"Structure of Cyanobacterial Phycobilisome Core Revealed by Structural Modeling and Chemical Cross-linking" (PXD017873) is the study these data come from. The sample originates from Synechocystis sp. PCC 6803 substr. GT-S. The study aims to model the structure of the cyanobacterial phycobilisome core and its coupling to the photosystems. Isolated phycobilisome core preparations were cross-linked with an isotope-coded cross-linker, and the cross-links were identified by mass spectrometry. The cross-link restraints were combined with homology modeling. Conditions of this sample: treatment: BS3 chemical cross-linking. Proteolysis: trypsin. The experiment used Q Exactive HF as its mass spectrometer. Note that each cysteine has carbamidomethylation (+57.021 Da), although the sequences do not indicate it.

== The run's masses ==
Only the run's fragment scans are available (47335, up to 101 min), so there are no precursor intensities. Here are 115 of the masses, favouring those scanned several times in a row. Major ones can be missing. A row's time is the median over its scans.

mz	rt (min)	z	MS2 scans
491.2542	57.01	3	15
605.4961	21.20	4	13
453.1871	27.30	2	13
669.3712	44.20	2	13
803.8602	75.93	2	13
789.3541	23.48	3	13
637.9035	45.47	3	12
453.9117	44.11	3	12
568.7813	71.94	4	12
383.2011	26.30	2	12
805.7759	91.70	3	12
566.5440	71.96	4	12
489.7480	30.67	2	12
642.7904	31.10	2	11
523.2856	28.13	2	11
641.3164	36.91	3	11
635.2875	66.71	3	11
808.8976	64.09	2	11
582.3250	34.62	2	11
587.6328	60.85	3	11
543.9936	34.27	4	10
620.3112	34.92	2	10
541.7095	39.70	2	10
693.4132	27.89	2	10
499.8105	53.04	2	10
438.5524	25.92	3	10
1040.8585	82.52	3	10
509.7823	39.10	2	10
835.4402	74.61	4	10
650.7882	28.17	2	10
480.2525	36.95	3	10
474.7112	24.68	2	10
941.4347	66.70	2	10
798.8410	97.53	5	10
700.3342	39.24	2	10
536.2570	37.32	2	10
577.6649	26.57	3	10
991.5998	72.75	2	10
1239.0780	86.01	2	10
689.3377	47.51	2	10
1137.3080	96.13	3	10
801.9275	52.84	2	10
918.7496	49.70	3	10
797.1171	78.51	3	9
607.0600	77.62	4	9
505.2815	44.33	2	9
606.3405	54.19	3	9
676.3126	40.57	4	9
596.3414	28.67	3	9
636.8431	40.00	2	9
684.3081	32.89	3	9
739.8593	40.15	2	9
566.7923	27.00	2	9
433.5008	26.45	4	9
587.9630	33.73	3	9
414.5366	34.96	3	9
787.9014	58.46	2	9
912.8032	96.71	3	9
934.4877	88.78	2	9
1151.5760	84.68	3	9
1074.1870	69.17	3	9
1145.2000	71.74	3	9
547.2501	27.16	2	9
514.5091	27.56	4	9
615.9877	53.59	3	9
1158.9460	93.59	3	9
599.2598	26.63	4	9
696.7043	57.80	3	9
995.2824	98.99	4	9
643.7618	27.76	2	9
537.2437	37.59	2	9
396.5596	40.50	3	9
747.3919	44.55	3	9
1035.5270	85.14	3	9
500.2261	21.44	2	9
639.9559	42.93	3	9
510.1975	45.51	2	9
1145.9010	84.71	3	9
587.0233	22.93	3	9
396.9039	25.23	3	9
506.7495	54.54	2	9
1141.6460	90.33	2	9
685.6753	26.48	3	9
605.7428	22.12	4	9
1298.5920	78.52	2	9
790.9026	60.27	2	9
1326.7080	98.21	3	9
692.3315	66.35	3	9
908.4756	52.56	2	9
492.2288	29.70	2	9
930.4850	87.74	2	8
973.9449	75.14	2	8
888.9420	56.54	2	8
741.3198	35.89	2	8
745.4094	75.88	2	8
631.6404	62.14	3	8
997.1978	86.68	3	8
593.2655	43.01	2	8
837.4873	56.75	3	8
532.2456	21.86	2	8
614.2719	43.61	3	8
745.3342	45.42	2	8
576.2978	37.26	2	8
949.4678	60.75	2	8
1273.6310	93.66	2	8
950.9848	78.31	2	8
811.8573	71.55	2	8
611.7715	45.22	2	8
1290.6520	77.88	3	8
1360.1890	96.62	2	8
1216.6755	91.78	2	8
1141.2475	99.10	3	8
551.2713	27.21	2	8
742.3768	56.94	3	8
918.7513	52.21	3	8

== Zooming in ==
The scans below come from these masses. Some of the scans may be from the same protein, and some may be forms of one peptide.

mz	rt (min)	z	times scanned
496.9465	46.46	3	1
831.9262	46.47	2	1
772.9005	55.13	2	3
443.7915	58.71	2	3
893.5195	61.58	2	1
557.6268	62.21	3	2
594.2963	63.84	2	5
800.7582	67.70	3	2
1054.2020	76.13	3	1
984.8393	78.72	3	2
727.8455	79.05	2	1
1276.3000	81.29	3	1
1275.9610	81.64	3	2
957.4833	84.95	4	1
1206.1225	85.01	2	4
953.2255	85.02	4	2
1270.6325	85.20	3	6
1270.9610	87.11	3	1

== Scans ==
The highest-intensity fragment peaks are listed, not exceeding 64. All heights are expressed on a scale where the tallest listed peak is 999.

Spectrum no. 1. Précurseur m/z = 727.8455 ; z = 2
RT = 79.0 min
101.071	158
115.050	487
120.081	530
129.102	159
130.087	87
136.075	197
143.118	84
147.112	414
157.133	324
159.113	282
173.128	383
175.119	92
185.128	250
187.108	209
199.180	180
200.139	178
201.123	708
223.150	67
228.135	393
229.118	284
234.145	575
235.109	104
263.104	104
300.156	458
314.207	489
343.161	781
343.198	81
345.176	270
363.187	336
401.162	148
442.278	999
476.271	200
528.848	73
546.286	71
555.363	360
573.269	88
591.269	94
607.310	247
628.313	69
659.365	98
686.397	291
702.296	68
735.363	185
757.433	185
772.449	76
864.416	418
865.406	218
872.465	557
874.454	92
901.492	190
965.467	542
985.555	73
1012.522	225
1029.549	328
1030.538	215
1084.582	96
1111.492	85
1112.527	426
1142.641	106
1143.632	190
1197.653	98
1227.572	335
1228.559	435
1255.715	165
Fragment annotation:
147.11 y1
234.15 y2
363.19 y3
476.27 y4
607.31 y5
735.36 y6
864.42 y7
965.47 y8
1112.53 y9
1227.57 y10
115.05 b1
228.14 b2
343.16 b3
591.27 b5
129.10 y1-H2O
130.09 y1-NH3
345.18 y3-H2O
573.27 b5-H2O
200.14 a2
101.07 immonium Q
120.08 immonium F
Match: (carb)-ALDFTEQMLESK
ID confidence: good

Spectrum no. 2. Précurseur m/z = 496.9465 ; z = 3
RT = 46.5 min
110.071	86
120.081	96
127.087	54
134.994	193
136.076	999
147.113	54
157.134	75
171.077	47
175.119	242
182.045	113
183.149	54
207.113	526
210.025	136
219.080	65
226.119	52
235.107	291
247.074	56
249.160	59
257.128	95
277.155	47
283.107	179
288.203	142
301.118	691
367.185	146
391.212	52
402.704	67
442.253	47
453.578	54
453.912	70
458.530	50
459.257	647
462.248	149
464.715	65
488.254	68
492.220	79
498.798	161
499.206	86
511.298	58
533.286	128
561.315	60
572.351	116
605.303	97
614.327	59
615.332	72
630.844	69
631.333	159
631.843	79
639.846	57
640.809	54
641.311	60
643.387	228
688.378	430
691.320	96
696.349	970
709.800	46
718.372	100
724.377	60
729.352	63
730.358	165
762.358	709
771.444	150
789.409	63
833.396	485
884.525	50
Fragment annotation:
175.12 y1
288.20 y2
572.35 y5
643.39 y6
771.44 y7
884.53 y8
511.30 y9++
639.85 y11++
688.38 y12++
605.30 b5
630.84 y11-H2O++
631.33 y11-NH3++
183.15 a2
110.07 immonium H
Match: LPQEHLQALGNLR
ID confidence: firm

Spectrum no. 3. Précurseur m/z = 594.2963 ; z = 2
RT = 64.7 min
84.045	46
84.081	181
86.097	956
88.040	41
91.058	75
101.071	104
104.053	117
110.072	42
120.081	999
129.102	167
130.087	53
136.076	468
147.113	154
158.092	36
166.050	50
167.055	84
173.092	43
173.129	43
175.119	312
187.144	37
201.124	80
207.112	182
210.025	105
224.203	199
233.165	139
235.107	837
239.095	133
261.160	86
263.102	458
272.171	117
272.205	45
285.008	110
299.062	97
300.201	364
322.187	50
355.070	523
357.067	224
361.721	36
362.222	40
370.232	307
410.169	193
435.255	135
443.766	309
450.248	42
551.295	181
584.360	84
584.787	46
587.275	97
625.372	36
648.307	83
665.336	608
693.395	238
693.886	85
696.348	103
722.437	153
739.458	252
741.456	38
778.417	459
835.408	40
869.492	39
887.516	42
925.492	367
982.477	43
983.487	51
Fragment annotation:
175.12 y1
322.19 y2
450.25 y3
551.30 y4
665.34 y5
778.42 y6
925.49 y7
263.10 b2
410.17 b3
158.09 y1-NH3
648.31 y5-NH3
88.04 a1
235.11 a2
233.17 int. FL-CO
261.16 int. FL
84.05 immonium Q-NH3
86.10 immonium L/I
101.07 immonium Q
120.08 immonium F
Match: DFFLNTQFR
ID confidence: firm

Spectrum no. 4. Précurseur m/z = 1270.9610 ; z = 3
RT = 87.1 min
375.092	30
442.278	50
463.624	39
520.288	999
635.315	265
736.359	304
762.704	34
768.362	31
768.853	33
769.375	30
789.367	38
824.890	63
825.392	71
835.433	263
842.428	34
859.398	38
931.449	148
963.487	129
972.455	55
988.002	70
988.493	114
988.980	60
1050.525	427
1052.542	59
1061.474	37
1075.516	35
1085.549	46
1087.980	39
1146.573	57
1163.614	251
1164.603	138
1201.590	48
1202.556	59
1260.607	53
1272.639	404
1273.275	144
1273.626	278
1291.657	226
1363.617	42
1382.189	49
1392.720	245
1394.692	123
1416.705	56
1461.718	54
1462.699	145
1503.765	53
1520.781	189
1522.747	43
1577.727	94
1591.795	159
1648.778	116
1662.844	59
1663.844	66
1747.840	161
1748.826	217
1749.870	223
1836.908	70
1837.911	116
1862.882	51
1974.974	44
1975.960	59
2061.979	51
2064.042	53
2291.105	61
Fragment annotation:
520.29 y4
635.32 y5
736.36 y6
835.43 y7
963.49 y8
1050.53 y9
1163.61 y10
1291.66 y11
1392.72 y12
1520.78 y13
1591.80 y14
1662.84 y15
1749.87 y16
1836.91 y17
2064.04 y19
972.46 b9
1085.55 b10
1363.62 b12
1462.70 b13
1577.73 b14
789.37 b14++
1648.78 b15
824.89 b15++
1747.84 b16
931.45 b17++
1974.97 b18
988.00 b18++
2061.98 b19
2291.11 b22
1260.61 b24++
1146.57 y10-NH3
1503.77 y13-NH3
1201.59 b23-NH3++
825.39 b15++ isotope
1663.84 y15 isotope
1837.91 y17 isotope
Match: LN(deam)FMGSAHLIDYVDAVNLSSAAQTQLSQVTDPTFR
ID confidence: good

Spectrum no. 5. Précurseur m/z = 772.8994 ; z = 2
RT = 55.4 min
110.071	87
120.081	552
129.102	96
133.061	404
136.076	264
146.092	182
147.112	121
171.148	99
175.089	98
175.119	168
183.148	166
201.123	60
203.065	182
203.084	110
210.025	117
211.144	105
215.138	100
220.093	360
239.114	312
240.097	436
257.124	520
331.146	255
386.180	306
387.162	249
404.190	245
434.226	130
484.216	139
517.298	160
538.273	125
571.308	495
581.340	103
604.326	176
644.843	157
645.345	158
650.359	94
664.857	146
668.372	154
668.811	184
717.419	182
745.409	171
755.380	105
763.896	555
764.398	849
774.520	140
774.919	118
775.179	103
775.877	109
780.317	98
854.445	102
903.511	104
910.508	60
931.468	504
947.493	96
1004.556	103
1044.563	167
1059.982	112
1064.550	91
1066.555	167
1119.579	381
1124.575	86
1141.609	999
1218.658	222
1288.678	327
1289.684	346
Fragment annotation:
147.11 y1
517.30 y4
745.41 y6
931.47 y8
1044.56 y9
571.31 y10++
1288.68 y11
644.84 y11++
257.12 b2
404.19 b3
129.10 y1-H2O
239.11 b2-H2O
240.10 b2-NH3
386.18 b3-H2O
387.16 b3-NH3
484.22 b4-NH3
763.90 prec-H2O++
183.15 int. PL-CO
211.14 int. PL
120.08 immonium F
645.35 y11++ isotope
764.40 prec-H2O++ isotope
1289.68 y11 isotope
Match: QQFPLGEVELQEK
ID confidence: firm

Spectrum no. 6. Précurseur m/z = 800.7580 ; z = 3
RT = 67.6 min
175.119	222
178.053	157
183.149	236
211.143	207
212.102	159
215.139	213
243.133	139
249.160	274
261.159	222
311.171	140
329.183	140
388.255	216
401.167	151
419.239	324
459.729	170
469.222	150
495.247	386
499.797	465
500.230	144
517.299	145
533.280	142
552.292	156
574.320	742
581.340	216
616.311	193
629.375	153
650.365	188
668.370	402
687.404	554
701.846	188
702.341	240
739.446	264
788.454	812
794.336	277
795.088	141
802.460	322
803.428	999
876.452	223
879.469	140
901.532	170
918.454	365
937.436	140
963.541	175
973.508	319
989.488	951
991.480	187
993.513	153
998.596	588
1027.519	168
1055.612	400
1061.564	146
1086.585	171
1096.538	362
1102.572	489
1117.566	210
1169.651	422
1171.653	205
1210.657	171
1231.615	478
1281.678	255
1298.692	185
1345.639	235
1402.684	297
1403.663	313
Fragment annotation:
388.26 y3
517.30 y4
574.32 y5
687.40 y6
788.45 y7
901.53 y8
998.60 y9
499.80 y9++
1055.61 y10
1169.65 y11
1298.69 y12
419.24 b3
629.38 b5
918.45 b7
459.73 b7++
989.49 b8
495.25 b8++
1102.57 b9
1231.62 b10
616.31 b10++
1402.68 b12
701.85 b12++
1281.68 y12-NH3
795.09 prec-NH3+++
183.15 int. PI-CO
211.14 int. PI
215.14 int. LT
243.13 int. LE
702.34 b12++ isotope
Match: VYRPICEALENGPLTLGELQK
ID confidence: firm

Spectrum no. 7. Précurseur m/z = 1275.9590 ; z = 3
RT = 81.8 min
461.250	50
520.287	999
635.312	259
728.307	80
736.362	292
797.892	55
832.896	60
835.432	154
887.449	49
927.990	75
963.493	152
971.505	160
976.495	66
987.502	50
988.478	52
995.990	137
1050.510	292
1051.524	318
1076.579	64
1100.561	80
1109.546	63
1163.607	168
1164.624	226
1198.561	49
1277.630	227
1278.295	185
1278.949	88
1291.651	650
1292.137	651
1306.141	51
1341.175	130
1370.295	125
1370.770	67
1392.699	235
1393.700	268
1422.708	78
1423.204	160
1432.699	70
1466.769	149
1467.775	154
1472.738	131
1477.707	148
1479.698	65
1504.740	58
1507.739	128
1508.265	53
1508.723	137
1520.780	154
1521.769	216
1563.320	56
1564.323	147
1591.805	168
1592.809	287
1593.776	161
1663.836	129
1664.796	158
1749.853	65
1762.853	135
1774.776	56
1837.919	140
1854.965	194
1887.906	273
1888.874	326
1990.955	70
Against scan 4, this peptide measures about 14.99 Da heavier. Shared peaks include scan 4's y8, y9, y10, y11, y12, y13, y14 and y16. Shifted by that mass: that scan's b10 to 1100.56, b13 to 1477.71, b16 to 1762.85.
Fragment annotation:
520.29 y4
635.31 y5
736.36 y6
835.43 y7
963.49 y8
1050.51 y9
1163.61 y10
1291.65 y11
1392.70 y12
1520.78 y13
1591.81 y14
1749.85 y16
1306.14 y24++
1100.56 b10
1477.71 b13
1762.85 b16
1467.78 y27-H2O++
1198.56 b11-NH3
1109.55 b21-NH3++
1423.20 b27-H2O++
1393.70 y12 isotope
1592.81 y14 isotope
Match: LNFM(ox)GSAHLIDYVDAVNLSSAAQTQLSQVTDPTFR
ID confidence: good

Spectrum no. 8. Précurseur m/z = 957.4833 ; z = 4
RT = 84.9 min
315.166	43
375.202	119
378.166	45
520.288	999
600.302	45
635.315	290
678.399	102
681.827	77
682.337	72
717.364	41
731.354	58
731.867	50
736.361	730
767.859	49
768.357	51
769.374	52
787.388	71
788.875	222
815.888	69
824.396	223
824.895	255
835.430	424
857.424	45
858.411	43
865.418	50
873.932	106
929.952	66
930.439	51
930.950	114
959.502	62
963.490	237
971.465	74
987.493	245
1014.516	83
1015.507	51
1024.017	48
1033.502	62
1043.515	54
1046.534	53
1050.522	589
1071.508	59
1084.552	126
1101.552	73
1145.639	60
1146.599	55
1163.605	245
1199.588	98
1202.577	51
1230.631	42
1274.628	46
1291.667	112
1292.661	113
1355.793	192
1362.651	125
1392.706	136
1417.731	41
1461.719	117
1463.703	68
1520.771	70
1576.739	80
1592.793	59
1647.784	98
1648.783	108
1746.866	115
Fragment annotation:
520.29 y4
635.32 y5
736.36 y6
835.43 y7
963.49 y8
1050.52 y9
1163.61 y10
1291.67 y11
1392.71 y12
1520.77 y13
375.20 b3
1033.50 y9-NH3
1274.63 y11-NH3
1024.02 y19-NH3++
929.95 b17-H2O++
930.44 b17-NH3++
315.17 int. NLS
378.17 int. DYV
1292.66 y11 isotope
Match: LNFM(ox)GSAHLIDYVDAVNLSSAAQTQLSQVTDPTFR via the M+1 peak
ID confidence: fair
Other contenders: LNFMGSAH(ox)LIDYVDAVNLSSAAQTQLSQVTDPTFR via the M+1 peak (speculative); LNFM(ox)GSAHLIDYVDAVN(deam)LSSAAQTQLSQVTDPTFR (speculative)

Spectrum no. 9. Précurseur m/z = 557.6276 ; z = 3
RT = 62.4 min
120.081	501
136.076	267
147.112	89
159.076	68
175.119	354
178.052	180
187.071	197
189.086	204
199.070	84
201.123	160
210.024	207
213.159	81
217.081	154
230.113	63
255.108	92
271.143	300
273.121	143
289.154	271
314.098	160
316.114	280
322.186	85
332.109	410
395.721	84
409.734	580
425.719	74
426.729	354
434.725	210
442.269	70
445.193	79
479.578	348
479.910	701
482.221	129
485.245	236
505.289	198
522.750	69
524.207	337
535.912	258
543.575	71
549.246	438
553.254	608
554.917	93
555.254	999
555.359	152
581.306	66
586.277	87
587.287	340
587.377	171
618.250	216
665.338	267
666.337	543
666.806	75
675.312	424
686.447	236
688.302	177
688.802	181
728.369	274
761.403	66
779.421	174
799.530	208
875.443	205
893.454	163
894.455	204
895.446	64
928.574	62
Relative to scan 3, this peptide measures about 483.28 Da heavier. Shared peaks include scan 3's y1, y2 and y5. Shifted by that mass: that scan's b3 to 893.45 (b7 here).
Fragment annotation:
175.12 y1
322.19 y2
665.34 y5
893.45 b7
761.40 y6-NH3
581.31 b5-H2O
728.37 b6-H2O
875.44 b7-H2O
666.34 b11-H2O++
201.12 a2
120.08 immonium F
Match: EVVRDFFLNTQFR
ID confidence: good

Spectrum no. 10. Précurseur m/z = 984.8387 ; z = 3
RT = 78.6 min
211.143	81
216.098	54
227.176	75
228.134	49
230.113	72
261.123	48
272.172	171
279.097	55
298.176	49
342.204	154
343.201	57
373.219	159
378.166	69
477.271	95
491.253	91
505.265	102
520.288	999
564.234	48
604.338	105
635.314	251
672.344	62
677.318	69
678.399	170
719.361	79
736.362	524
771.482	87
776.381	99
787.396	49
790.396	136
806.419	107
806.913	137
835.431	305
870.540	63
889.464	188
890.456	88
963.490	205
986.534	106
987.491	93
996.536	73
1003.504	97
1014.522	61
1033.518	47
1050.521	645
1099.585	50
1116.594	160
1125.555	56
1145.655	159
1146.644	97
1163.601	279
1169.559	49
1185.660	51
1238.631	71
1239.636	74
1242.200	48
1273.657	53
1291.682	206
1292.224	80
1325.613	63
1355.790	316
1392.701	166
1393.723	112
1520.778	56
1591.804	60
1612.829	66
Compared with scan 4, this peptide measures about 858.37 Da lighter. Recurring here: scan 4's y6, y7, y8, y9, y10, y12, y13 and y14. Moved by the same mass: scan 4's b10 to 227.18 (b2 here), b13 to 604.34 (b5 here), b14 to 719.36 (b6 here), b15 to 790.40 (b7 here), b16 to 889.46 (b8 here).
Fragment annotation:
520.29 y4
635.31 y5
736.36 y6
835.43 y7
963.49 y8
1050.52 y9
1163.60 y10
1392.70 y12
1520.78 y13
1591.80 y14
227.18 b2
342.20 b3
505.27 b4
604.34 b5
719.36 b6
790.40 b7
889.46 b8
1003.50 b9
1116.59 b10
1273.66 y11-H2O
787.40 y14-H2O++
477.27 a4
216.10 int. SQ
228.13 int. NL
230.11 int. QT
279.10 int. DY
378.17 int. DYV
491.25 int. IDYV
Match: LIDYVDAVNLSSAAQTQLSQVTDPTFR
ID confidence: firm

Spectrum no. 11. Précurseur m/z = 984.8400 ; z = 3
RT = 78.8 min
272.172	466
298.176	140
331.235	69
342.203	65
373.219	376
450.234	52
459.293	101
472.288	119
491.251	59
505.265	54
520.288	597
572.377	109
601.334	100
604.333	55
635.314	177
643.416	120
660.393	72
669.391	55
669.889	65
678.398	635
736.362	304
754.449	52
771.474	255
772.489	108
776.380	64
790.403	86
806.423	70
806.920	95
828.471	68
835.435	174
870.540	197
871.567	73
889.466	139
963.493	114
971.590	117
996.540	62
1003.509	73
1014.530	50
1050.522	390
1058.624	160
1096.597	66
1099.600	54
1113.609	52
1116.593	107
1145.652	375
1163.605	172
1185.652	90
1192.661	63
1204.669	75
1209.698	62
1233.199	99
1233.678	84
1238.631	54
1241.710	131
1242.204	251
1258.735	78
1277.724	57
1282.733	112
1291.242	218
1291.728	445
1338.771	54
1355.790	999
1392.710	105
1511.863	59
Same precursor as scan 10 and at about the same time. The peaks in common include scan 10's y4, y5, y6, y7, y8, y9, y10 and y12.
Fragment annotation:
520.29 y4
635.31 y5
736.36 y6
835.44 y7
963.49 y8
1050.52 y9
1163.61 y10
1392.71 y12
342.20 b3
505.27 b4
604.33 b5
790.40 b7
889.47 b8
1003.51 b9
1116.59 b10
491.25 int. IDYV
Match: LIDYVDAVNLSSAAQTQLSQVTDPTFR
ID confidence: firm

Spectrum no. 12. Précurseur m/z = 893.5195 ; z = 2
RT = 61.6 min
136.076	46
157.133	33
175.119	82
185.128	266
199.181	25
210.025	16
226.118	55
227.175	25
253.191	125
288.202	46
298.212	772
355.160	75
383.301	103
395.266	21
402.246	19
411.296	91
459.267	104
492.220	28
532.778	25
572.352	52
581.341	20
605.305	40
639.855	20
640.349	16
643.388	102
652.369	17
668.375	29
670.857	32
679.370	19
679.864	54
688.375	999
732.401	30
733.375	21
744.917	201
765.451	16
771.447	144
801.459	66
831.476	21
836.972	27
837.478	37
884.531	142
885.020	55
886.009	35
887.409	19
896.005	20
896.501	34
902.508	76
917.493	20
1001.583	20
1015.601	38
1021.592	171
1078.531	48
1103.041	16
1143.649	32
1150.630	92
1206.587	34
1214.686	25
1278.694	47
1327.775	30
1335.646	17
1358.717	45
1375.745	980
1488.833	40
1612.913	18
Against scan 2, this peptide measures about 297.21 Da heavier. Shared peaks include scan 2's y1, y2, y5, y6, y7, y8, y11++ and y12++. Shifted by that mass: that scan's b5 to 902.51 (b8 here).
Fragment annotation:
175.12 y1
288.20 y2
402.25 y3
459.27 y4
572.35 y5
643.39 y6
771.45 y7
884.53 y8
1021.59 y9
1150.63 y10
1278.69 y11
639.86 y11++
1375.75 y12
688.38 y12++
1488.83 y13
744.92 y13++
801.46 y14++
836.97 y15++
185.13 b2
298.21 b3
411.30 b4
765.45 b7
902.51 b8
1015.60 b9
1143.65 b10
1214.69 b11
1327.78 b12
1358.72 y12-NH3
679.37 y12-H2O++
679.86 y12-NH3++
157.13 a2
383.30 a4
199.18 int. LL-CO
226.12 int. PQ
227.18 int. LL
355.16 int. PQE
395.27 int. ALLP
492.22 int. PQEH
605.31 int. PQEHL
837.48 y15++ isotope
Match: LALLPQEHLQALGNLR
ID confidence: firm

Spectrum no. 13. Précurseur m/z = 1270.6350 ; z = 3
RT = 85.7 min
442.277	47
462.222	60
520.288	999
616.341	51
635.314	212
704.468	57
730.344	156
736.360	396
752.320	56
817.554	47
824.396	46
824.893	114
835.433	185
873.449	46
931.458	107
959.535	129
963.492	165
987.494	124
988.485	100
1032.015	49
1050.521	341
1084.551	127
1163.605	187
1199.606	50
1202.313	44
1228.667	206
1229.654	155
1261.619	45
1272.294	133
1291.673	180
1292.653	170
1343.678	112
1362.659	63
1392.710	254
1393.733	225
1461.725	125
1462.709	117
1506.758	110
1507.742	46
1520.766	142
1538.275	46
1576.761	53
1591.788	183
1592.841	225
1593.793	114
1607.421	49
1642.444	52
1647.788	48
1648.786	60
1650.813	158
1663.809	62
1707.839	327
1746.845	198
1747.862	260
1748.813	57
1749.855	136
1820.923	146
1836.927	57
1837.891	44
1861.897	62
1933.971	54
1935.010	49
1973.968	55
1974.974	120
Relative to scan 4, this peptide measures about 0.98 Da lighter. Recurring here: scan 4's y9, y10, y11, y12, y13, y14, y16 and y17. Moved by the same mass: that scan's b10 to 1084.55, b12 to 1362.66, b13 to 1461.73, b14 to 1576.76, b15 to 1647.79.
Fragment annotation:
520.29 y4
635.31 y5
736.36 y6
835.43 y7
963.49 y8
1050.52 y9
1163.61 y10
1291.67 y11
1392.71 y12
1520.77 y13
1591.79 y14
1749.86 y16
1836.93 y17
1084.55 b10
1199.61 b11
1362.66 b12
1461.73 b13
1576.76 b14
1647.79 b15
824.40 b15++
1746.85 b16
1973.97 b18
987.49 b18++
1648.79 b15 isotope
1747.86 b16 isotope
1974.97 b18 isotope
Match: LNFMGSAHLIDYVDAVNLSSAAQTQLSQVTDPTFR
ID confidence: firm

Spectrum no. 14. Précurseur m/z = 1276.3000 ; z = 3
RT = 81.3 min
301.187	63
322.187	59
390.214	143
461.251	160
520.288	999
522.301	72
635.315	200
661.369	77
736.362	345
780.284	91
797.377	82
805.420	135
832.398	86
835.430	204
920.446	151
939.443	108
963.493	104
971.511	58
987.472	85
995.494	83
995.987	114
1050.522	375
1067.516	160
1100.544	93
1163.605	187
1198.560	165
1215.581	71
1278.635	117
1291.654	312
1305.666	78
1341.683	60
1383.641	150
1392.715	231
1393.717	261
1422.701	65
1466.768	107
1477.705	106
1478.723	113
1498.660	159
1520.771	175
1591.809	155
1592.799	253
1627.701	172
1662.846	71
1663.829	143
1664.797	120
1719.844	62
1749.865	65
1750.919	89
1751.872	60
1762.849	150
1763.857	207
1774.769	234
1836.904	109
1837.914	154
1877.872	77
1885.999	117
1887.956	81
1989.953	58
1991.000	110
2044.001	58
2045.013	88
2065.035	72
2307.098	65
Against scan 7, the neutral mass is about 1.02 Da heavier. Recurring here: that scan's y8, y9, y10, y11, y12, y13, y14 and y16.
Fragment annotation:
322.19 y2
520.29 y4
635.32 y5
736.36 y6
835.43 y7
963.49 y8
1050.52 y9
1163.61 y10
1291.65 y11
1392.72 y12
1520.77 y13
1591.81 y14
1662.85 y15
1749.87 y16
1836.90 y17
2065.04 y19
987.47 b9
1215.58 b11
1477.71 b13
832.40 b15++
1762.85 b16
1877.87 b17
939.44 b17++
995.99 b18++
2307.10 b22
1198.56 b11-NH3
1393.72 y12 isotope
1592.80 y14 isotope
1763.86 b16 isotope
1837.91 y17 isotope
Match: LNFM(ox)GSAHLIDYVDAVN(deam)LSSAAQTQLSQVTDPTFR
ID confidence: tentative
Other contenders: LNFM(ox)GSAHLIDYVDAVNLSSAAQTQLSQVTDPTFR via the M+1 peak (speculative)

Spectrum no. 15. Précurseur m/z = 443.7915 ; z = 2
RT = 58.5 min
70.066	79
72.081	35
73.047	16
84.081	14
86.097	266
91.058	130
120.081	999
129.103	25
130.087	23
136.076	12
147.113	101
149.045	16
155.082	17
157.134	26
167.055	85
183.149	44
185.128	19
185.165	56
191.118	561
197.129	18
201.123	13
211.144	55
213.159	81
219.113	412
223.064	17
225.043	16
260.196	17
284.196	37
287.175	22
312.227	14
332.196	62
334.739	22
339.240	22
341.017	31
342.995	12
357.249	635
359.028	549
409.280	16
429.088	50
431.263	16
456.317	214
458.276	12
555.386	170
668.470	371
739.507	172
Fragment annotation:
147.11 y1
260.20 y2
357.25 y3
456.32 y4
555.39 y5
668.47 y6
334.74 y6++
739.51 y7
219.11 b2
332.20 b3
431.26 b4
129.10 y1-H2O
130.09 y1-NH3
339.24 y3-H2O
191.12 a2
157.13 int. AL-CO
183.15 int. PI-CO
185.13 int. AL
185.17 int. LV-CO
197.13 int. VP
211.14 int. PI
213.16 int. LV
284.20 int. ALV
312.23 int. LVV
409.28 int. LVVP
70.07 immonium P
72.08 immonium V
84.08 immonium K-NH3
86.10 immonium L/I
120.08 immonium F
Match: FALVVPIK
ID confidence: firm

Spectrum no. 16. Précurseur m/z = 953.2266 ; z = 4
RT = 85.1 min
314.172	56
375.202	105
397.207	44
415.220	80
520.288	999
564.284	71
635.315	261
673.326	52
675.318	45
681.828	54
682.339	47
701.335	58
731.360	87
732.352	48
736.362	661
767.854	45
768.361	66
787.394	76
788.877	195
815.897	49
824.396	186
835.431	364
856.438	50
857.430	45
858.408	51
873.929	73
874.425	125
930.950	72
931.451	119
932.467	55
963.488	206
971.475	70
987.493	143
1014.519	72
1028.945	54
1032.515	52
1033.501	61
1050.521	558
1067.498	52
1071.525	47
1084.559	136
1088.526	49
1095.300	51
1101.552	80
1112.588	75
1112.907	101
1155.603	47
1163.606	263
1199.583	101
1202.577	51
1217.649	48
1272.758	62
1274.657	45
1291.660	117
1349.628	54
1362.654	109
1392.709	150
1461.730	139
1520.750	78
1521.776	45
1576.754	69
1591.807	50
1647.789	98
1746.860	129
Same neutral mass as scan 13, in a different charge state. Recurring here: scan 13's y6, y7, y8, y9, y10, y11, y12 and y14.
Fragment annotation:
520.29 y4
635.32 y5
736.36 y6
835.43 y7
963.49 y8
1050.52 y9
1163.61 y10
1291.66 y11
1392.71 y12
1591.81 y14
1032.52 y19++
375.20 b3
971.48 b9
1084.56 b10
1199.58 b11
1362.65 b12
681.83 b12++
1461.73 b13
731.36 b13++
1576.75 b14
788.88 b14++
1647.79 b15
824.40 b15++
1746.86 b16
873.93 b16++
930.95 b17++
987.49 b18++
1033.50 y9-NH3
787.39 y14-H2O++
874.43 b16++ isotope
931.45 b17++ isotope
Match: LNFMGSAHLIDYVDAVNLSSAAQTQLSQVTDPTFR
ID confidence: firm

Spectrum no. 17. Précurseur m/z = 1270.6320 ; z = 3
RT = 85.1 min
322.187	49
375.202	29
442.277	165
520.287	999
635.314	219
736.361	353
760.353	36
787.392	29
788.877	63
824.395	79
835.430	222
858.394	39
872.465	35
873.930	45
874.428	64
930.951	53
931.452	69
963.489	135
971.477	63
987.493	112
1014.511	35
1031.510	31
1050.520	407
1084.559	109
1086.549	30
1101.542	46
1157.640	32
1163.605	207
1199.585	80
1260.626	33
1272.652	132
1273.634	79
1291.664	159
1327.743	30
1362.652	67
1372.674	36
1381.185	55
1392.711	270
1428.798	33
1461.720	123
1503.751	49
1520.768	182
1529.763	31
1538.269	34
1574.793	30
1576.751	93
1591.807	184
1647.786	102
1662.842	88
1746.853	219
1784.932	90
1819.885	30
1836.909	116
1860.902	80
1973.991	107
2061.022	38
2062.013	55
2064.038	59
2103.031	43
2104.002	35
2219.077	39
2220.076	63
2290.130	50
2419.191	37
The same neutral mass as scan 16, in a different charge state and at about the same time. Recurring here: that scan's y6, y7, y8, y9, y10, y11, y12 and y14.
Fragment annotation:
322.19 y2
520.29 y4
635.31 y5
736.36 y6
835.43 y7
963.49 y8
1050.52 y9
1163.61 y10
1291.66 y11
1392.71 y12
1520.77 y13
1591.81 y14
1662.84 y15
1836.91 y17
2064.04 y19
375.20 b3
858.39 b8
971.48 b9
1084.56 b10
1199.59 b11
1362.65 b12
1461.72 b13
1576.75 b14
788.88 b14++
1647.79 b15
824.40 b15++
1746.85 b16
873.93 b16++
1860.90 b17
930.95 b17++
1973.99 b18
987.49 b18++
2061.02 b19
2219.08 b21
2290.13 b22
1503.75 y13-NH3
1574.79 y14-NH3
1819.89 y17-NH3
874.43 b16++ isotope
931.45 b17++ isotope
2062.01 b19 isotope
2220.08 b21 isotope
Match: LNFMGSAHLIDYVDAVNLSSAAQTQLSQVTDPTFR
ID confidence: firm

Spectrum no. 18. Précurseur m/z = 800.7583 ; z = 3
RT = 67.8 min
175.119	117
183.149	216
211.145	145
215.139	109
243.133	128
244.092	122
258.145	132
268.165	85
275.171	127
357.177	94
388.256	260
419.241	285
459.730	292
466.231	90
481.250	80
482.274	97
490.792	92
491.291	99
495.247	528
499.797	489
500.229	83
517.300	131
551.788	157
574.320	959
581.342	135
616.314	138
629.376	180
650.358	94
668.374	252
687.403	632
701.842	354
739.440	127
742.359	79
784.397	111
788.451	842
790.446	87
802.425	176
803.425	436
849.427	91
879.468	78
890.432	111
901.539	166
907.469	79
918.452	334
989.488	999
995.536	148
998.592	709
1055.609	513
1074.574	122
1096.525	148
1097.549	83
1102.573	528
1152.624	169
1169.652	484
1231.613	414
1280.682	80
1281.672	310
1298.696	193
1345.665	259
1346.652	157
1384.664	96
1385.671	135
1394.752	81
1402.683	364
Same precursor as scan 6 and at about the same time. Shared peaks include scan 6's y6, y7, y8, y9, y9++, y10, y11 and y12.
Fragment annotation:
275.17 y2
388.26 y3
517.30 y4
574.32 y5
687.40 y6
788.45 y7
901.54 y8
998.59 y9
499.80 y9++
1055.61 y10
1169.65 y11
1298.70 y12
419.24 b3
629.38 b5
918.45 b7
459.73 b7++
989.49 b8
495.25 b8++
1102.57 b9
551.79 b9++
1231.61 b10
616.31 b10++
1345.67 b11
1402.68 b12
701.84 b12++
258.15 y2-NH3
490.79 y9-H2O++
1152.62 y11-NH3
1280.68 y12-H2O
1281.67 y12-NH3
1394.75 y13-NH3
1384.66 b12-H2O
1074.57 a9
183.15 int. PI-CO
211.15 int. PI
215.14 int. LT
243.13 int. LE
244.09 int. EN
268.17 int. GPL
357.18 int. LEN
491.29 y9-H2O++ isotope
1385.67 b12-H2O isotope
Match: VYRPICEALENGPLTLGELQK
ID confidence: firm

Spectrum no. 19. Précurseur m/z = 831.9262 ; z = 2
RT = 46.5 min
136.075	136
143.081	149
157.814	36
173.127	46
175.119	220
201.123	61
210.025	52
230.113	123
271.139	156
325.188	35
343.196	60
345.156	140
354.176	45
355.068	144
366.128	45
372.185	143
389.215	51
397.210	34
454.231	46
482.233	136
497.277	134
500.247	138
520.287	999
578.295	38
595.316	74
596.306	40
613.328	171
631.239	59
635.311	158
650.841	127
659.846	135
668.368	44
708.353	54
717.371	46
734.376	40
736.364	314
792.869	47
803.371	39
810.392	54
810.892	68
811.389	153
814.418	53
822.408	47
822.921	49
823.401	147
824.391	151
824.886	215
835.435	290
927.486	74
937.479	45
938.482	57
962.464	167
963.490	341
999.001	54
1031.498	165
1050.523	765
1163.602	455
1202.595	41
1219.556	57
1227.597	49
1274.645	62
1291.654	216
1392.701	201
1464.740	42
Compared with scan 10, the neutral mass is about 1289.66 Da lighter. The peaks in common include scan 10's y4, y5, y6, y7, y8, y9, y10 and y12.
Fragment annotation:
175.12 y1
520.29 y4
635.31 y5
736.36 y6
835.44 y7
963.49 y8
1050.52 y9
1163.60 y10
1291.65 y11
1392.70 y12
143.08 b2
271.14 b3
372.19 b4
500.25 b5
613.33 b6
927.49 b9
1274.65 y11-NH3
354.18 b4-H2O
482.23 b5-H2O
595.32 b6-H2O
596.31 b6-NH3
811.39 b8-NH3
822.92 prec-H2O++
823.40 prec-NH3++
173.13 int. LS-CO
201.12 int. LS
230.11 int. QT
325.19 int. TQL-H2O
343.20 int. TQL
Match: AAQTQLSQVTDPTFR
ID confidence: firm

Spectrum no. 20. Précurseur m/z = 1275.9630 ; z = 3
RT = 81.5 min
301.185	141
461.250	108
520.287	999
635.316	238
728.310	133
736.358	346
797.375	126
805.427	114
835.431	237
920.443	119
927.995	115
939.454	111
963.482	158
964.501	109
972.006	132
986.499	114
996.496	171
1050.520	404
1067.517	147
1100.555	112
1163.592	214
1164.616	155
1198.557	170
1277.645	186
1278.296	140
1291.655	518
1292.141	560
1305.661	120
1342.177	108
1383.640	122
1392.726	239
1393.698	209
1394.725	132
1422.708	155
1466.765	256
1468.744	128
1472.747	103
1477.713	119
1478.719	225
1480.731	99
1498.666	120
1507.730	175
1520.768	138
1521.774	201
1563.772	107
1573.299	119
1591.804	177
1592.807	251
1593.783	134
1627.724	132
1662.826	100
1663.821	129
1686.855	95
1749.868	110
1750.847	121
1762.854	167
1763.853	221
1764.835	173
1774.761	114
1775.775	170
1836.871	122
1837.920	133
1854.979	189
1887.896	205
The same precursor as scan 7 and at about the same time. The peaks in common include that scan's y8, y9, y10, y11, y12, y13, y14 and y16.
Fragment annotation:
520.29 y4
635.32 y5
736.36 y6
835.43 y7
963.48 y8
1050.52 y9
1163.59 y10
1291.66 y11
1392.73 y12
1520.77 y13
1591.80 y14
1662.83 y15
1749.87 y16
1100.56 b10
1477.71 b13
1762.85 b16
1198.56 b11-NH3
986.50 b18-H2O++
1521.77 y13 isotope
1592.81 y14 isotope
1663.82 y15 isotope
1763.85 b16 isotope
Match: LNFM(ox)GSAHLIDYVDAVNLSSAAQTQLSQVTDPTFR
ID confidence: good

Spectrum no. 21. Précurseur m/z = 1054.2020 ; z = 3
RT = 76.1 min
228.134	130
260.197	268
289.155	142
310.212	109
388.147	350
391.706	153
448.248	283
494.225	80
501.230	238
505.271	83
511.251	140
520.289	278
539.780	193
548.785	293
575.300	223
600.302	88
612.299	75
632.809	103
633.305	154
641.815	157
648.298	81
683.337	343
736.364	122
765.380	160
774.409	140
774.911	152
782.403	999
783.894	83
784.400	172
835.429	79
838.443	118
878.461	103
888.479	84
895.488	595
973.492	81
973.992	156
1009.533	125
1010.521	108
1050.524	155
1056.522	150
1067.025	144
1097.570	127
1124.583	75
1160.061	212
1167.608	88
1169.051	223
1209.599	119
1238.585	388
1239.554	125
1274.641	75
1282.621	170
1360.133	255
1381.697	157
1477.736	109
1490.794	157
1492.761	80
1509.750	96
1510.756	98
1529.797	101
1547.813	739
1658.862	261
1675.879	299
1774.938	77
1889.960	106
Relative to scan 11, the neutral mass is about 208.09 Da heavier. Recurring here: scan 11's y4, y6, y7 and y9. Moved by the same mass: that scan's b8 to 1097.57 (b10 here).
Fragment annotation:
520.29 y4
736.36 y6
835.43 y7
1050.52 y9
1097.57 b10
1274.64 y11-NH3
Match: AHLIDYVDAVNLSSAAQTQLSQVTDPTFR
ID confidence: tentative

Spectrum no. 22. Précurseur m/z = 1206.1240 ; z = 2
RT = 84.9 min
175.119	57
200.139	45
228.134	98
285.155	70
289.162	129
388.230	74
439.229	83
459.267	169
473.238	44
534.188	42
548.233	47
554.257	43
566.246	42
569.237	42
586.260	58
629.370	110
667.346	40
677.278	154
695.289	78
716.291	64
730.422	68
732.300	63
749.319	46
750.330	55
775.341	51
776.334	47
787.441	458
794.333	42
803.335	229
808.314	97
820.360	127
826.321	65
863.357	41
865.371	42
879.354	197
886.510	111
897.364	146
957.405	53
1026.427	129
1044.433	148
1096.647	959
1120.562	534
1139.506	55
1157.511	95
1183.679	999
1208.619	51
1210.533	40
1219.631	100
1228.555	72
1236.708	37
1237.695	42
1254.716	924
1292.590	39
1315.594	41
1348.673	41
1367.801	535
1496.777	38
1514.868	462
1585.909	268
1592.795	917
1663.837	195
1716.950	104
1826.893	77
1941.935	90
Fragment annotation:
175.12 y1
289.16 y2
388.23 y3
459.27 y4
629.37 y6
730.42 y7
787.44 y8
886.51 y9
1096.65 y11
1183.68 y12
1254.72 y13
1367.80 y14
1514.87 y15
1585.91 y16
1716.95 y17
566.25 b5
695.29 b6
826.32 b7
897.36 b8
1044.43 b9
1157.51 b10
1228.56 b11
1315.59 b12
1236.71 y13-H2O
1237.70 y13-NH3
548.23 b5-H2O
677.28 b6-H2O
808.31 b7-H2O
879.35 b8-H2O
1026.43 b9-H2O
1139.51 b10-H2O
Match: SLYSDEMAFLASPLVGTGIAVNR
ID confidence: good
Probable co-eluting peptide: NLGWDYAPFEVPQEVLDYTR/2 at m/z 1206.57, with b2 228.13, b3 285.16, y3 439.23, y4 554.26, b5 586.26, y5 667.35, b7 820.36, y9 1120.56, y10 1219.63, b11 1292.59, y11 1348.67, y13 1592.80, y14 1663.84, y15 1826.89

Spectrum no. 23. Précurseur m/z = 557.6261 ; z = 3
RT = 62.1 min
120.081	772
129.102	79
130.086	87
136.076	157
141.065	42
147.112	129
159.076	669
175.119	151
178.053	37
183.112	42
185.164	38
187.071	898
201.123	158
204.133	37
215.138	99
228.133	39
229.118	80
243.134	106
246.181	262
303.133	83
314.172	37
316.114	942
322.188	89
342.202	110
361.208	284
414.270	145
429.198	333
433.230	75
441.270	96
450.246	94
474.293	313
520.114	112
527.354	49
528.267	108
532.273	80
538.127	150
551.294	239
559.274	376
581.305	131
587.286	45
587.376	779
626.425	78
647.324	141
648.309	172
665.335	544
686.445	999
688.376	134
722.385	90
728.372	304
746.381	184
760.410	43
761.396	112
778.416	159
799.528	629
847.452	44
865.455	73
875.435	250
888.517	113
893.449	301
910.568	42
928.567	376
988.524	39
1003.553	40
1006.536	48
The same precursor as scan 9 and at about the same time. Shared peaks include that scan's b7, y1, y2 and y5.
Fragment annotation:
175.12 y1
322.19 y2
450.25 y3
551.29 y4
665.34 y5
778.42 y6
229.12 b2
746.38 b6
893.45 b7
1006.54 b8
647.32 y5-H2O
648.31 y5-NH3
760.41 y6-H2O
761.40 y6-NH3
528.27 y8-NH3++
581.31 b5-H2O
728.37 b6-H2O
875.44 b7-H2O
988.52 b8-H2O
201.12 a2
865.46 a7
120.08 immonium F
Match: EVVRDFFLNTQFR
ID confidence: firm

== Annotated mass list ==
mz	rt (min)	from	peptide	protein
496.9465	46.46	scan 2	LPQEHLQALGNLR	sll1526
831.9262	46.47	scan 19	AAQTQLSQVTDPTFR	sll1526
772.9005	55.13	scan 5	QQFPLGEVELQEK	sll1526
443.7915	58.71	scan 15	FALVVPIK	sll1526
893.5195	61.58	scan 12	LALLPQEHLQALGNLR	sll1526
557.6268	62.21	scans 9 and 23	EVVRDFFLNTQFR	sll1526
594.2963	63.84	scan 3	DFFLNTQFR	sll1526
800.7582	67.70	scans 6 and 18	VYRPICEALENGPLTLGELQK	sll1526
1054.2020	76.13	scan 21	AHLIDYVDAVNLSSAAQTQLSQVTDPTFR (uncertain)	sll1526, if the peptide is right
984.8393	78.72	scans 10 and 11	LIDYVDAVNLSSAAQTQLSQVTDPTFR	sll1526
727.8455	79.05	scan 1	(carb)-ALDFTEQMLESK	sll1526
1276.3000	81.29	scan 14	LNFM(ox)GSAHLIDYVDAVN(deam)LSSAAQTQLSQVTDPTFR (uncertain)	sll1526
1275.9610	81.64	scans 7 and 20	LNFM(ox)GSAHLIDYVDAVNLSSAAQTQLSQVTDPTFR	sll1526
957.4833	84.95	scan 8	LNFM(ox)GSAHLIDYVDAVNLSSAAQTQLSQVTDPTFR via the M+1 peak (modification uncertain)	sll1526
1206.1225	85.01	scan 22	SLYSDEMAFLASPLVGTGIAVNR	sll1526
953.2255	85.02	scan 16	LNFMGSAHLIDYVDAVNLSSAAQTQLSQVTDPTFR	sll1526
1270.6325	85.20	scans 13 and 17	LNFMGSAHLIDYVDAVNLSSAAQTQLSQVTDPTFR	sll1526
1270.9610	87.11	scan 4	LN(deam)FMGSAHLIDYVDAVNLSSAAQTQLSQVTDPTFR	sll1526

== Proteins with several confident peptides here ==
- Scans 1, 2, 3, 4, 5, 6, 7, 8, 9, 10, 11, 12, 13, 14, 15, 16, 17, 18, 19, 20, 22 and 23: 12 peptides of Uncharacterized protein sll1526 (sll1526, P74360). These scans cover residues 184-195, 246-293, 302-325, 331-364 and 416-438 of its 506 residues. Scan 21 may belong here too.